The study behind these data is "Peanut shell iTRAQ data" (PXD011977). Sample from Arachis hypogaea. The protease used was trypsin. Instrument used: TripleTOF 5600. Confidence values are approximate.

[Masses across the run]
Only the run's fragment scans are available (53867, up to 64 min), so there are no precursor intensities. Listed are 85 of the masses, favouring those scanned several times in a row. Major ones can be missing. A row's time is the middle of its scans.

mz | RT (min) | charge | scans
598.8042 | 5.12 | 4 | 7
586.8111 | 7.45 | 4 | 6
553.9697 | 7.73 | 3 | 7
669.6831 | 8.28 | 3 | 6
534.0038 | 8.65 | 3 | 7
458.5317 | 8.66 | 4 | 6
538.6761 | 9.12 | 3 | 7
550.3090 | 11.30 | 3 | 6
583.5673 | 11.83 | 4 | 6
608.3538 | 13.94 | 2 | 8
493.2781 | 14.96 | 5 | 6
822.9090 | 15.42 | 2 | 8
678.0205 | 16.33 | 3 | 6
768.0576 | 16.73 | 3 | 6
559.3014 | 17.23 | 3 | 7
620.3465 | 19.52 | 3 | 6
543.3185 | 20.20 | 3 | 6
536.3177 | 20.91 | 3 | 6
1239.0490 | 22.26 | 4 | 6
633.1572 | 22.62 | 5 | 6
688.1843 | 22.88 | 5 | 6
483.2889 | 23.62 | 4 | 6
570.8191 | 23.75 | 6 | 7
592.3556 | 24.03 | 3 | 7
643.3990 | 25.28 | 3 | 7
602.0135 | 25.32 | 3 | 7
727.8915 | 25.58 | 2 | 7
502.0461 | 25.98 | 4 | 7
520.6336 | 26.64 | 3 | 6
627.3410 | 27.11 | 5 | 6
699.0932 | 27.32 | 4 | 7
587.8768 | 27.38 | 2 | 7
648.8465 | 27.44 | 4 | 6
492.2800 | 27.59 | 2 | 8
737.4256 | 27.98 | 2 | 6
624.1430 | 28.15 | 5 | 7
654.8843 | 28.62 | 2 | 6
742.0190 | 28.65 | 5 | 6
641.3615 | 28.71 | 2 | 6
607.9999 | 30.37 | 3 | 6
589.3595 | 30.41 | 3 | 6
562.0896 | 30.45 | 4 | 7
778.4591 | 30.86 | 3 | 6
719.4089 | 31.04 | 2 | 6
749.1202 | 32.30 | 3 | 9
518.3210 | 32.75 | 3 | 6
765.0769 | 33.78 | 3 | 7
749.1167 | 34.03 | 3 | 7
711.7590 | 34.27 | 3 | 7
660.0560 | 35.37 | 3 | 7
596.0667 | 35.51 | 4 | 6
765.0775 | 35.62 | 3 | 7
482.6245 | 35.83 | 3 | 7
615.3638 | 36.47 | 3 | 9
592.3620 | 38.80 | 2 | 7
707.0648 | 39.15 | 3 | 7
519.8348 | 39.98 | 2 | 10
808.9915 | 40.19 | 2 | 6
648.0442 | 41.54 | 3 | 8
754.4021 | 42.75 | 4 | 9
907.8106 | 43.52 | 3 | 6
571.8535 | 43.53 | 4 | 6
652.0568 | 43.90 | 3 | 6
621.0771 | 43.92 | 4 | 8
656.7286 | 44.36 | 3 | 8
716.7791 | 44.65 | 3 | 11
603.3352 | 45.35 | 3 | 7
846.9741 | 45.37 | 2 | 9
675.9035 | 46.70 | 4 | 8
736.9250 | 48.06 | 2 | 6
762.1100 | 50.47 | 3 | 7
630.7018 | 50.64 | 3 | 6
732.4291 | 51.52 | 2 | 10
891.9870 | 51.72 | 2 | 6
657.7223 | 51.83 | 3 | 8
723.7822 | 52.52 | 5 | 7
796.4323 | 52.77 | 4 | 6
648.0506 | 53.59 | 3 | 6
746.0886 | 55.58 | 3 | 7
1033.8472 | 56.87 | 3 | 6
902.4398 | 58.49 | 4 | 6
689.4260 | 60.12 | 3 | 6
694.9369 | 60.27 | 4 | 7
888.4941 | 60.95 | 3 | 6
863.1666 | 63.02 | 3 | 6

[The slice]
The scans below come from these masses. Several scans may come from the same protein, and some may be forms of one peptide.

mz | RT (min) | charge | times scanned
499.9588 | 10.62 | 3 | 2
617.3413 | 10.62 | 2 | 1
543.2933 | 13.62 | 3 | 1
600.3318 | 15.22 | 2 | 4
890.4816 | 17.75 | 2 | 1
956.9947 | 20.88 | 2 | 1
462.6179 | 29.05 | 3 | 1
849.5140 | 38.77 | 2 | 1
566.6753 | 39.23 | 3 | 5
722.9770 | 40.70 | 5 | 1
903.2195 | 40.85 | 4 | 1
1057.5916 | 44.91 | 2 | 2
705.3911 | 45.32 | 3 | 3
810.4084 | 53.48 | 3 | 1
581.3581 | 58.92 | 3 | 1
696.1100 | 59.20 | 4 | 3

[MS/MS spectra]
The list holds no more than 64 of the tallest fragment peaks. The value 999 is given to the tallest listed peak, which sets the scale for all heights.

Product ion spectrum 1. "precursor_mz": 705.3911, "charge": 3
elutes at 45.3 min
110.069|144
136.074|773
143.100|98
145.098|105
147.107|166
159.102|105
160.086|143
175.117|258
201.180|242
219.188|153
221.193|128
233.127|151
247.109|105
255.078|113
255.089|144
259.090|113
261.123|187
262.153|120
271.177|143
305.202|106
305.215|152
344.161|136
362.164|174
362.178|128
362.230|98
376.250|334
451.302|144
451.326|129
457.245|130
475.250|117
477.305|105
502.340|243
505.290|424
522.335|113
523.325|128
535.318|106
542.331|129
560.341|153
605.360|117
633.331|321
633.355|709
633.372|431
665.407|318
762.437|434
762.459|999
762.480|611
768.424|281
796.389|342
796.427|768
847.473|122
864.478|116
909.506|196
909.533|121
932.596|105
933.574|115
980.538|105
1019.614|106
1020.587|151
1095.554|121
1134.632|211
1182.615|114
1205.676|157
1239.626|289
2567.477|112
Matched peaks: imm. Y = 136.074 | y1 = 175.117 | int PY = 261.123 | y2-NH3 = 271.177 | cleaved tag = 305.215 | b1 = 376.250 | a2 = 477.305 | y4 = 502.340 | b2 = 505.290 | a3 = 605.360 | b3 = 633.355 | y5 = 665.407 | y6 = 762.459 | a4 = 768.424 | b4 = 796.427 | b5 = 909.506 | b6 = 980.538 | y9 = 1019.614 | b7 = 1095.554 | y10 = 1134.632 | b8 = 1182.615 | y11 = 1205.676 | b9 = 1239.626
Proposed peptide: (+304.21)-AEQYLADSGIPYTIIR, firm

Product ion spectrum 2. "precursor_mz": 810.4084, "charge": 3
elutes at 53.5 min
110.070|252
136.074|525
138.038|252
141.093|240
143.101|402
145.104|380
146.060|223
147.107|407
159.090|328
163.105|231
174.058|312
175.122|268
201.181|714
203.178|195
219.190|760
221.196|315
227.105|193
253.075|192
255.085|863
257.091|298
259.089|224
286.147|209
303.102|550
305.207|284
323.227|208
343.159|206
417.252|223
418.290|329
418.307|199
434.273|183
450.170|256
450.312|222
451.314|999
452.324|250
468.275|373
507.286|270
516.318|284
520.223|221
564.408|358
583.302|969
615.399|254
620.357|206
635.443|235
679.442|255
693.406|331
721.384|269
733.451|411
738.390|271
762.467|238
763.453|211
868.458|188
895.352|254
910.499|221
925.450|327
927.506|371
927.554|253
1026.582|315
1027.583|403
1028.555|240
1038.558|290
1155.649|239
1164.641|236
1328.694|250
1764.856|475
Matched peaks: imm. Y = 136.074 | y1 = 175.122 | y2-H2O = 286.147 | y3 = 417.252 | b1 = 468.275 | y4 = 516.318 | b2 = 583.302 | y6 = 762.467 | b5 = 868.458 | b6 = 925.450 | b7 = 1038.558
Proposed peptide: (+304.21)-YDPSTGIYGM(+15.99)DFFVVLER, good

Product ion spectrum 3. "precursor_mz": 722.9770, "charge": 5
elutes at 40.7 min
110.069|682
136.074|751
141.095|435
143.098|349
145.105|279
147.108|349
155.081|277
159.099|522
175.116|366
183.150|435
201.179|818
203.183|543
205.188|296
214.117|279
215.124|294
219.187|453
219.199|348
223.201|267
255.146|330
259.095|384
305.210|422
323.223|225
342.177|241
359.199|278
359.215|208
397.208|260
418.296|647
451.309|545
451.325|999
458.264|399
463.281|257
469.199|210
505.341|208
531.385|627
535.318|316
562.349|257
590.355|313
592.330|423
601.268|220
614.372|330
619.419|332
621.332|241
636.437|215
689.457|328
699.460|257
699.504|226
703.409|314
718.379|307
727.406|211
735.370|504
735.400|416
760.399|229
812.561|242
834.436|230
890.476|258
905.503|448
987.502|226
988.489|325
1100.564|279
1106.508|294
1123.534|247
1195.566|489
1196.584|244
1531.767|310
Matched peaks: imm. H = 110.069 | imm. Y = 136.074 | y1 = 175.116 | int VGG = 214.117 | y2-NH3 = 255.146 | cleaved tag = 305.210 | y3-NH3 = 342.177 | y3 = 359.199 | y4 = 458.264 | b2 = 463.281 | b3 = 592.330 | y5 = 621.332 | y6 = 735.370 | y7 = 834.436 | b7-H2O = 1106.508 | b8 = 1195.566 | b12-H2O = 1531.767
Proposed peptide: (+304.21)-SAEYMTHAPLGSLNSVGGVATEINAVNYVSPR picked at isotope +2, tentative or (+304.21)-SAEYMTHAPLGSLN(+0.98)SVGGVATEINAVNYVSPR picked at isotope +1, speculative or (+304.21)-SAEYMTHAPLGSLNSVGGVATEIN(+0.98)AVNYVSPR picked at isotope +1, speculative
The extra dalton could be deamidation or an isotope peak.

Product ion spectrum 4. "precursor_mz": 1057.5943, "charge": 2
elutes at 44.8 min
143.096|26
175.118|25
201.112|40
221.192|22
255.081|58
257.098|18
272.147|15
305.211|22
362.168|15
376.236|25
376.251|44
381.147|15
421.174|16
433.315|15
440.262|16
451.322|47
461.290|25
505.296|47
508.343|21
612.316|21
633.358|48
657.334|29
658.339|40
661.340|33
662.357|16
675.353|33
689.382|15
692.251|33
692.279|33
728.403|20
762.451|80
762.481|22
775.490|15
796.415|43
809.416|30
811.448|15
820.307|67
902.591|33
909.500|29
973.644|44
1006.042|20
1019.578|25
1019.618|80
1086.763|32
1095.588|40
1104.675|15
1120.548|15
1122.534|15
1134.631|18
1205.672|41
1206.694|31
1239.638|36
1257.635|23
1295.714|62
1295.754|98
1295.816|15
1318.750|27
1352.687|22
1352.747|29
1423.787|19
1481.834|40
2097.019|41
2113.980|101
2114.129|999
Same neutral mass as scan 1, at another charge. The peaks in common include scan 1's b3, b4, b5, b9, y1, y6, y10 and y11.
Matched peaks: y1 = 175.118 | cleaved tag = 305.211 | b1 = 376.251 | b2 = 505.296 | b3 = 633.358 | y6 = 762.451 | b4 = 796.415 | b5 = 909.500 | y9 = 1019.578 | y10 = 1134.631 | y11 = 1205.672 | b9 = 1239.638 | y12 = 1318.750 | b10 = 1352.687
Proposed peptide: (+304.21)-AEQYLADSGIPYTIIR, firm

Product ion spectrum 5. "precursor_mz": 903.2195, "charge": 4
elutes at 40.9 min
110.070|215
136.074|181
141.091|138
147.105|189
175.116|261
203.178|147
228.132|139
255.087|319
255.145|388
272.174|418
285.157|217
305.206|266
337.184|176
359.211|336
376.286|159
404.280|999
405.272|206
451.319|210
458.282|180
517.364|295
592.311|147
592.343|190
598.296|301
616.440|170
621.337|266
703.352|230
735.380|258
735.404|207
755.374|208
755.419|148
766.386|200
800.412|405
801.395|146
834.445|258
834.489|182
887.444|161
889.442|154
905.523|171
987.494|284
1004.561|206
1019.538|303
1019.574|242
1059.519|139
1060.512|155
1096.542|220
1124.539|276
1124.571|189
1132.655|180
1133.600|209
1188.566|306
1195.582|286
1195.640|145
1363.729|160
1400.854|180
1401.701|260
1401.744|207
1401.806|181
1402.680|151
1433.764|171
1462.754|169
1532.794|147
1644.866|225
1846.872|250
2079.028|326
Matched peaks: imm. H = 110.070 | imm. Y = 136.074 | y1 = 175.116 | y2-NH3 = 255.145 | y2 = 272.174 | int NAV = 285.157 | y3 = 359.211 | b8^2+ = 598.296 | y5 = 621.337 | b10^2+ = 703.352 | y6 = 735.380 | b4 = 755.374 | b12-H2O^2+ = 766.386 | y7 = 834.445 | b14^2+ = 889.442 | b6 = 987.494 | y9 = 1019.538 | a7 = 1096.542 | b7 = 1124.539 | b20^2+ = 1124.571 | b8 = 1195.582 | y13 = 1433.764 | b11 = 1462.754 | y14 = 1532.794 | b13-H2O = 1644.866 | b15-H2O = 1846.872
Proposed peptide: (+304.21)-SAEYMTHAPLGSLN(+0.98)SVGGVATEINAVNYVSPR, fair or (+304.21)-SAEYMTHAPLGSLNSVGGVATEINAVNYVSPR picked at isotope +1, speculative
The extra dalton could be deamidation or an isotope peak.

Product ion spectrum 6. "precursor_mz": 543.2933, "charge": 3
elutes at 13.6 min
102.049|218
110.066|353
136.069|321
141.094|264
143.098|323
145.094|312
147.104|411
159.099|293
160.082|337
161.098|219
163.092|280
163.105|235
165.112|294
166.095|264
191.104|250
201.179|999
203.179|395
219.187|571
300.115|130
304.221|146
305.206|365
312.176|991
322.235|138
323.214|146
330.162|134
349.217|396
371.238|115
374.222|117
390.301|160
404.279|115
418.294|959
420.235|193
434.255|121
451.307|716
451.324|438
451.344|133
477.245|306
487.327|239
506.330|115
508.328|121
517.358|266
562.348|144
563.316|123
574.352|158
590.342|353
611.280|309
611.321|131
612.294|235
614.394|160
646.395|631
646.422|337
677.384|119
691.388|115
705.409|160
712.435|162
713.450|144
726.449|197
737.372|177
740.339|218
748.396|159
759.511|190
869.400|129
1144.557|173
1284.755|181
Matched peaks: int PSD = 300.115 | y2 = 312.176 | a1 = 390.301 | b1 = 418.294 | b2 = 517.358 | y5 = 611.280 | b3 = 646.395 | y6 = 740.339
Proposed peptide: (+304.21)-IVEIEEPSDHR, firm

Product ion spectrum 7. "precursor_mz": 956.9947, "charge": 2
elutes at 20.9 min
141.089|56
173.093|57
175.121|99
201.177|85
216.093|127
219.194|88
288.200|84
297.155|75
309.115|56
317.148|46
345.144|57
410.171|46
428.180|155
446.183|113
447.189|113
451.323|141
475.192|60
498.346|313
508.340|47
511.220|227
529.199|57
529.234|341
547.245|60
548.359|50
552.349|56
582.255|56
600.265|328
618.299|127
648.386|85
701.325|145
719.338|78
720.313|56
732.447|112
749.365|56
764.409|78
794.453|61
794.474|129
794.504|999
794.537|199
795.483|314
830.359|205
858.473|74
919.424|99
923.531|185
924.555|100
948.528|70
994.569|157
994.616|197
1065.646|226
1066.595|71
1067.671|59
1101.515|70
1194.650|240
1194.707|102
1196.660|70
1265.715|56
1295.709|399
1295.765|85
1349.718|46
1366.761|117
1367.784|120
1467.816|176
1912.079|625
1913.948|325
Matched peaks: y1 = 175.121 | y2 = 288.200 | int PQA = 297.155 | a3 = 317.148 | b3 = 345.144 | b4-H2O = 428.180 | b4 = 446.183 | y4 = 498.346 | b5-H2O = 529.234 | b5 = 547.245 | y5-NH3 = 552.349 | b6-H2O = 600.265 | y7 = 794.474 | b8-H2O = 830.359 | y8 = 923.531 | y9 = 994.569 | y11 = 1194.650 | y12 = 1295.709 | y13-NH3 = 1349.718
Proposed peptide: (+42.01)-SSQTTATEAAEPQAPLLR, firm

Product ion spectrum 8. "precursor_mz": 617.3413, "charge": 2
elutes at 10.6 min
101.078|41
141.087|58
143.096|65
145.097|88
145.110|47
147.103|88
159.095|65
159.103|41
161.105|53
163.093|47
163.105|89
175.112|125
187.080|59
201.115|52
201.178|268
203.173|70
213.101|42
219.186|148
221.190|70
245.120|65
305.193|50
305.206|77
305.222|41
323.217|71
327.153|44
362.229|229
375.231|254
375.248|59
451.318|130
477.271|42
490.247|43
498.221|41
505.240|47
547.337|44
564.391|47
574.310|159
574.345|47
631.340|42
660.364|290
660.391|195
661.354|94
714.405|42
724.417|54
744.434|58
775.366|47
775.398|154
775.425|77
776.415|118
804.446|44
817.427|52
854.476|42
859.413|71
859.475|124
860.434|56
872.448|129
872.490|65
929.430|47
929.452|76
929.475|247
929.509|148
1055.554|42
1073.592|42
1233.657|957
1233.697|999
Matched peaks: y2-NH3 = 245.120 | b1 = 362.229 | y3 = 375.231 | b3 = 574.310 | b4 = 631.340 | y6 = 660.364 | b5 = 744.434 | y7 = 775.398 | y8 = 872.448
Proposed peptide: (+304.21)-GPN(+0.98)GLDLSR, firm

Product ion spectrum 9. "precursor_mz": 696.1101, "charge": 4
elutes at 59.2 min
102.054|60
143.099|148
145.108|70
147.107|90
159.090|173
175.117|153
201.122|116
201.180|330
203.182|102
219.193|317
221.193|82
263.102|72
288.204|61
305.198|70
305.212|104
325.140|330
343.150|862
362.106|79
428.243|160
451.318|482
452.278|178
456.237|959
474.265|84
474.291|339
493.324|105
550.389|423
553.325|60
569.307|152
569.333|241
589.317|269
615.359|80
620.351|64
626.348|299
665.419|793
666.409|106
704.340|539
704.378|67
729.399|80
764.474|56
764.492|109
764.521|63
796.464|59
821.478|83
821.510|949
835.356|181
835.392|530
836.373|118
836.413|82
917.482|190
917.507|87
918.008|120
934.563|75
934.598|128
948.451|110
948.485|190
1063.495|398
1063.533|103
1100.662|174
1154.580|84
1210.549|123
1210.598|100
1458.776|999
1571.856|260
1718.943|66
Matched peaks: imm. E = 102.054 | imm. W = 159.090 | y1 = 175.117 | y2 = 288.204 | cleaved tag = 305.212 | int MDD = 362.106 | b1 = 452.278 | y3 = 474.291 | b3^2+ = 493.324 | b2 = 553.325 | y4 = 589.317 | b5^2+ = 615.359 | y5 = 704.340 | y6 = 835.392 | b10^2+ = 917.482 | y7 = 948.451 | y8 = 1063.495 | b4 = 1100.662 | b14^2+ = 1154.580 | y9 = 1210.549 | b7 = 1458.776 | b8 = 1571.856 | b9 = 1718.943
Proposed peptide: (+304.21)-FTK(+304.21)DENDLFDIMDDWLR, firm

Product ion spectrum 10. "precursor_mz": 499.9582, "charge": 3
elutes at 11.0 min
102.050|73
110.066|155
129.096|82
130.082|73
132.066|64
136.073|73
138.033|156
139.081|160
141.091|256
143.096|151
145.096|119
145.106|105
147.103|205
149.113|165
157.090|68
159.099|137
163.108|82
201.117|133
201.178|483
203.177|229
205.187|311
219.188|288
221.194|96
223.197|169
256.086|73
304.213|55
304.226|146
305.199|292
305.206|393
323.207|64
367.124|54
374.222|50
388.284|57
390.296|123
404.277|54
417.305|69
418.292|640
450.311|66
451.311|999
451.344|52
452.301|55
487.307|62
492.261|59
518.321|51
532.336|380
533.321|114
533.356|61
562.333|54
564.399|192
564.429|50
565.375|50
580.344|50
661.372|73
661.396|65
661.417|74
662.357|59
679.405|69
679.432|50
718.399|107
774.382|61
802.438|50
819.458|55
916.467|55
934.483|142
Matched peaks: a1 = 390.296 | b1 = 418.292 | y1 = 451.311 | b2 = 532.336 | y2 = 564.399 | b3 = 661.372 | y3-H2O = 661.417 | y3 = 679.432 | b4 = 718.399 | b5-NH3 = 802.438 | b5 = 819.458 | b6-H2O = 916.467 | b6 = 934.483
Proposed peptide: (+304.21)-LNEGTDLK(+304.21), good

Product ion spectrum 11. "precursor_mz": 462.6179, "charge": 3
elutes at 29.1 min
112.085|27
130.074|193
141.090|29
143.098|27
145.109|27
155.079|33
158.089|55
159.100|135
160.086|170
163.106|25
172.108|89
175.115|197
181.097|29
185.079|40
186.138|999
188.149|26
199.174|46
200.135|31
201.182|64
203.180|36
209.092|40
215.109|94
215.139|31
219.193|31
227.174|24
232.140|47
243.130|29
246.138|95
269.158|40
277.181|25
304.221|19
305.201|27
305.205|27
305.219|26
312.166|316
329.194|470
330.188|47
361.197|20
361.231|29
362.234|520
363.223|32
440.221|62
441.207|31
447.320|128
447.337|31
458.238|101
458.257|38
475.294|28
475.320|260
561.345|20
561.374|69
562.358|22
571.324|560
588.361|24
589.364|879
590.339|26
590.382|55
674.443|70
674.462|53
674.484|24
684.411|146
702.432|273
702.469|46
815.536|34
Matched peaks: y2 = 232.140 | y3-NH3 = 312.166 | y3 = 329.194 | b1 = 362.234 | y4-H2O = 440.221 | y4-NH3 = 441.207 | a2 = 447.320 | y4 = 458.238 | b2 = 475.320 | a3 = 561.374 | y5 = 571.324 | b3 = 589.364 | y6 = 684.411 | b5 = 815.536
Proposed peptide: (+304.21)-GLNLIIEPGR, firm

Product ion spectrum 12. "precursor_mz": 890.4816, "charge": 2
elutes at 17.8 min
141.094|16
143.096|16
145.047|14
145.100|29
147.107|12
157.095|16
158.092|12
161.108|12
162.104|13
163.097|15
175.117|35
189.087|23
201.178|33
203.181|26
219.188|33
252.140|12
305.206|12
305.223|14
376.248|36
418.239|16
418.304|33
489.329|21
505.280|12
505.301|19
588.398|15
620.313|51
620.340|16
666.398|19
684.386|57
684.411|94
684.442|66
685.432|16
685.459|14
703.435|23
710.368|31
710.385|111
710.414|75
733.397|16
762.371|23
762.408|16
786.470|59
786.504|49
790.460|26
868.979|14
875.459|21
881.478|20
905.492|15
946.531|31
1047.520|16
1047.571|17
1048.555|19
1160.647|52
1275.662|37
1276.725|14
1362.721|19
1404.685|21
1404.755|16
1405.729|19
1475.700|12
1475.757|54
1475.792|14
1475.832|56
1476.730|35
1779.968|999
Matched peaks: y1-NH3 = 158.092 | y1 = 175.117 | b1 = 376.248 | y4 = 418.239 | b2 = 505.301 | b3 = 620.313 | b4 = 733.397 | y7 = 762.371 | y8 = 875.459 | p-H2O^2+ = 881.478 | b6 = 905.492 | y11 = 1160.647 | y12 = 1275.662 | b10 = 1362.721 | y13 = 1404.685
Proposed peptide: (+304.21)-AEDITAINTESGVR, good

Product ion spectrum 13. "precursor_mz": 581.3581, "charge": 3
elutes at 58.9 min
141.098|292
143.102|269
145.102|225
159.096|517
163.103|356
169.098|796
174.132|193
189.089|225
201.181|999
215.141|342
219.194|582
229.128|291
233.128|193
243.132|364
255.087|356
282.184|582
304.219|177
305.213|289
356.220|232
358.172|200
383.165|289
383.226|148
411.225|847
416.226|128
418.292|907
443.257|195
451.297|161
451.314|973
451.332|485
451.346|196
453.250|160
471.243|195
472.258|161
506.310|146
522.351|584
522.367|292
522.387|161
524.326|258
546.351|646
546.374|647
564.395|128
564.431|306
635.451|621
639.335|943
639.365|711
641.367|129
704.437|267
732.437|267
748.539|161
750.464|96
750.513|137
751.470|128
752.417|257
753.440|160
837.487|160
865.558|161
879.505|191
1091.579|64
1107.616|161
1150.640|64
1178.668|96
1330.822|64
Matched peaks: cleaved tag = 305.213 | b1 = 418.292 | y1 = 451.314 | b2 = 546.351 | y2 = 564.395 | y3 = 635.451 | a3 = 704.437 | b3 = 732.437 | y4 = 750.464 | b4 = 879.505 | b6 = 1107.616 | b7 = 1178.668
Proposed peptide: (+304.21)-LQWFLDAIK(+304.21), firm

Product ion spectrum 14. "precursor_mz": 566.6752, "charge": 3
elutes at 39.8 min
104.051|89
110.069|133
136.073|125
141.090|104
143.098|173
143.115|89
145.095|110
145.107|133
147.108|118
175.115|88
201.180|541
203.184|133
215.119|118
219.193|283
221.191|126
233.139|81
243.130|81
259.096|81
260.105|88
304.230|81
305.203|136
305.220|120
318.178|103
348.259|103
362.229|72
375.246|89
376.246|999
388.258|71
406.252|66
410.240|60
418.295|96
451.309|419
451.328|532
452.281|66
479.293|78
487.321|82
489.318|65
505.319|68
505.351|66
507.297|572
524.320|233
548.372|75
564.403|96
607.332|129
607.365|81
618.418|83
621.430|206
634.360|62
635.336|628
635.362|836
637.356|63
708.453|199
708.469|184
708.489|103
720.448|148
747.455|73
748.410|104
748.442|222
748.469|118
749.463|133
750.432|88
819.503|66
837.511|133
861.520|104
Matched peaks: imm. M = 104.051 | a1 = 348.259 | b1 = 376.246 | y5-H2O^2+ = 410.240 | y1 = 451.328 | a2 = 479.293 | b2 = 507.297 | y2 = 564.403 | a3 = 607.365 | y3 = 621.430 | b3 = 635.362 | y4 = 708.453 | b4 = 748.442 | y5-H2O = 819.503 | y5 = 837.511 | b5 = 861.520
Proposed peptide: (+304.21)-AMQLLESGLK(+304.21), firm

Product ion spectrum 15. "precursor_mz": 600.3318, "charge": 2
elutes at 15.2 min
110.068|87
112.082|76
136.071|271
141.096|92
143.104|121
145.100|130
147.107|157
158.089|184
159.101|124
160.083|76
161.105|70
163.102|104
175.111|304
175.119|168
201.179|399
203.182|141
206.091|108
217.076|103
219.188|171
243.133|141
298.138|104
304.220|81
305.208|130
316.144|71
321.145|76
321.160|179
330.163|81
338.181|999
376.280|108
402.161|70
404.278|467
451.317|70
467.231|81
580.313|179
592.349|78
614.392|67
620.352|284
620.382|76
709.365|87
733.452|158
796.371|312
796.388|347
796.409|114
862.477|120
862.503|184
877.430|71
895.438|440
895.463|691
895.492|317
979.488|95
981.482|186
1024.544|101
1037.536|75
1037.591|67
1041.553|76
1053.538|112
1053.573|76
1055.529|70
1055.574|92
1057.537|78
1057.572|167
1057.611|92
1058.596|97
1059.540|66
Matched peaks: y1 = 175.119 | y2-NH3 = 321.160 | y2 = 338.181 | a1 = 376.280 | b1 = 404.278 | y3 = 467.231 | y4 = 580.313 | b3 = 620.352 | y5 = 709.365 | b4 = 733.452 | y6 = 796.388 | b5 = 862.477
Proposed peptide: (+304.21)-VSELEYR, firm

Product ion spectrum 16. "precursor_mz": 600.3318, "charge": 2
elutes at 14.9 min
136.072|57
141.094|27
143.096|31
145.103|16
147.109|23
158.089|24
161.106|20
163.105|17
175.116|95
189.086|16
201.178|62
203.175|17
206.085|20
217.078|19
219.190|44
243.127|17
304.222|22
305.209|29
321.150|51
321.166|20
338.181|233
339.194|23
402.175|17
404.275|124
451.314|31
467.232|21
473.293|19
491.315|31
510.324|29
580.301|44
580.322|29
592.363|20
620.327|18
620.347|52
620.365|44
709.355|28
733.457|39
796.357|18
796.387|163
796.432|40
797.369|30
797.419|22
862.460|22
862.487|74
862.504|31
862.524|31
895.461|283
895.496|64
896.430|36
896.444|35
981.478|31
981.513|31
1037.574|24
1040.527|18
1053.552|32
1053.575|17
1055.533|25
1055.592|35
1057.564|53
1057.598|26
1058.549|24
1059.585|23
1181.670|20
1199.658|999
Same precursor as scan 15 and at about the same time. Shared peaks include scan 15's b3, b5, y1, y2, y3, y4, y5 and y6.
Matched peaks: y1 = 175.116 | y2-NH3 = 321.150 | y2 = 338.181 | b1 = 404.275 | y3 = 467.232 | b2-H2O = 473.293 | b2 = 491.315 | y4 = 580.301 | a3 = 592.363 | b3 = 620.347 | y5 = 709.355 | y6 = 796.387 | b5 = 862.487 | p = 1199.658
Proposed peptide: (+304.21)-VSELEYR, firm

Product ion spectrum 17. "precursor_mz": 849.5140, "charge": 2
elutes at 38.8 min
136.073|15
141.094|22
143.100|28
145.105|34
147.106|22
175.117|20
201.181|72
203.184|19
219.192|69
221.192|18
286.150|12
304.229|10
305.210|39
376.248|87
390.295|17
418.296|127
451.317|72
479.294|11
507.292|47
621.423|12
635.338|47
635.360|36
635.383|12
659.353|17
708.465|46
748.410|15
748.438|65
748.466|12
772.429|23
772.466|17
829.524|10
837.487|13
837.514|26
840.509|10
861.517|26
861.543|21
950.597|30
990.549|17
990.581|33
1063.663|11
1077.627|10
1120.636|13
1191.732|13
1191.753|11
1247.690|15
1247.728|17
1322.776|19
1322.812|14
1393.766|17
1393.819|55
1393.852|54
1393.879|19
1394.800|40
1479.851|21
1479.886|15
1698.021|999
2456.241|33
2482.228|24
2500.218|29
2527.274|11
Same neutral mass as scan 14, in a different charge state. Recurring here: scan 14's b1, b2, b4, b5, y1, y3 and y4.
Matched peaks: cleaved tag = 305.210 | b1 = 376.248 | y1 = 451.317 | a2 = 479.294 | b2 = 507.292 | y3 = 621.423 | b3 = 635.338 | y4 = 708.465 | b4 = 748.438 | y5 = 837.487 | p-H2O^2+ = 840.509 | b5 = 861.517 | y6 = 950.597 | b6 = 990.549 | y7 = 1063.663 | y8 = 1191.732 | b9 = 1247.690 | y9 = 1322.776
Proposed peptide: (+304.21)-AMQLLESGLK(+304.21), firm

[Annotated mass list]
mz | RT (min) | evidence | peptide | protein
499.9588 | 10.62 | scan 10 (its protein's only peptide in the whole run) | (+304.21)-LNEGTDLK(+304.21) | Extensin-2-like isoform (A0A6B9VCF1) (rests on one peptide)
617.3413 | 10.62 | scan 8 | (+304.21)-GPN(+0.98)GLDLSR | Photosystem II D2 protein (A0A6B9V8M8)
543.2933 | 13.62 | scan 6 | (+304.21)-IVEIEEPSDHR | BAG domain-containing protein (A0A445A6Q1)
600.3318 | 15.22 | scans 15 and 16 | (+304.21)-VSELEYR | BAG domain-containing protein (A0A445A6Q1)
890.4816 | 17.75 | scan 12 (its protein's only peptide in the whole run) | (+304.21)-AEDITAINTESGVR | Rhamnogalacturonase A/B/Epimerase-like pectate lyase domain-containing protein (A0A445EIB7) (rests on one peptide)
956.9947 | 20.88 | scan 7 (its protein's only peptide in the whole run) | (+42.01)-SSQTTATEAAEPQAPLLR | RING-type E3 ubiquitin transferase (A0A445D083) (rests on one peptide)
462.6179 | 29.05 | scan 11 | (+304.21)-GLNLIIEPGR | diaminopimelate decarboxylase (A0A444X8L1)
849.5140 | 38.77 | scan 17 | (+304.21)-AMQLLESGLK(+304.21) | 60S ribosomal protein L11 (A0A444WXD7)
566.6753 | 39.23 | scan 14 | (+304.21)-AMQLLESGLK(+304.21) | 60S ribosomal protein L11 (A0A444WXD7)
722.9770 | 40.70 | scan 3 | (+304.21)-SAEYMTHAPLGSLNSVGGVATEINAVNYVSPR picked at isotope +2 (uncertain) | Photosystem II D2 protein (A0A6B9V8M8)
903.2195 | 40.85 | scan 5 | (+304.21)-SAEYMTHAPLGSLN(+0.98)SVGGVATEINAVNYVSPR (uncertain) | Photosystem II D2 protein (A0A6B9V8M8)
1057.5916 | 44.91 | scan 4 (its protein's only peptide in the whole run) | (+304.21)-AEQYLADSGIPYTIIR | NAD(P)-binding domain-containing protein (A0A445DGI7) (rests on one peptide)
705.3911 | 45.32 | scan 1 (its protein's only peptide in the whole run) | (+304.21)-AEQYLADSGIPYTIIR | NAD(P)-binding domain-containing protein (A0A445DGI7) (rests on one peptide)
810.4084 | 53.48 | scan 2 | (+304.21)-YDPSTGIYGM(+15.99)DFFVVLER | 60S ribosomal protein L11 (A0A444WXD7)
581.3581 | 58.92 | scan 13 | (+304.21)-LQWFLDAIK(+304.21) | diaminopimelate decarboxylase (A0A444X8L1)
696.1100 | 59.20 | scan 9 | (+304.21)-FTK(+304.21)DENDLFDIMDDWLR | Photosystem II D2 protein (A0A6B9V8M8)

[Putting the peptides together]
- Scans 2, 14 and 17: 2 peptides of 60S ribosomal protein L11 (Ahy_B10g100608, A0A444WXD7). These scans cover residues 146-155 and 186-203 of its 250 residues.
- Scans 3, 5, 8 and 9: 3 peptides of Photosystem II D2 protein (DS421_19g655850, A0A6B9V8M8). These scans cover residues 8-24, 584-592 and 605-636 of its 686 residues.
- Scans 6, 15 and 16: 2 peptides of BAG domain-containing protein (Ahy_B03g067376, A0A445A6Q1). These scans cover residues 108-114 and 227-237 of its 440 residues.
- Scans 11 and 13: 2 peptides of diaminopimelate decarboxylase (Ahy_B10g105507, A0A444X8L1). These scans cover residues 248-256 and 340-349 of its 490 residues.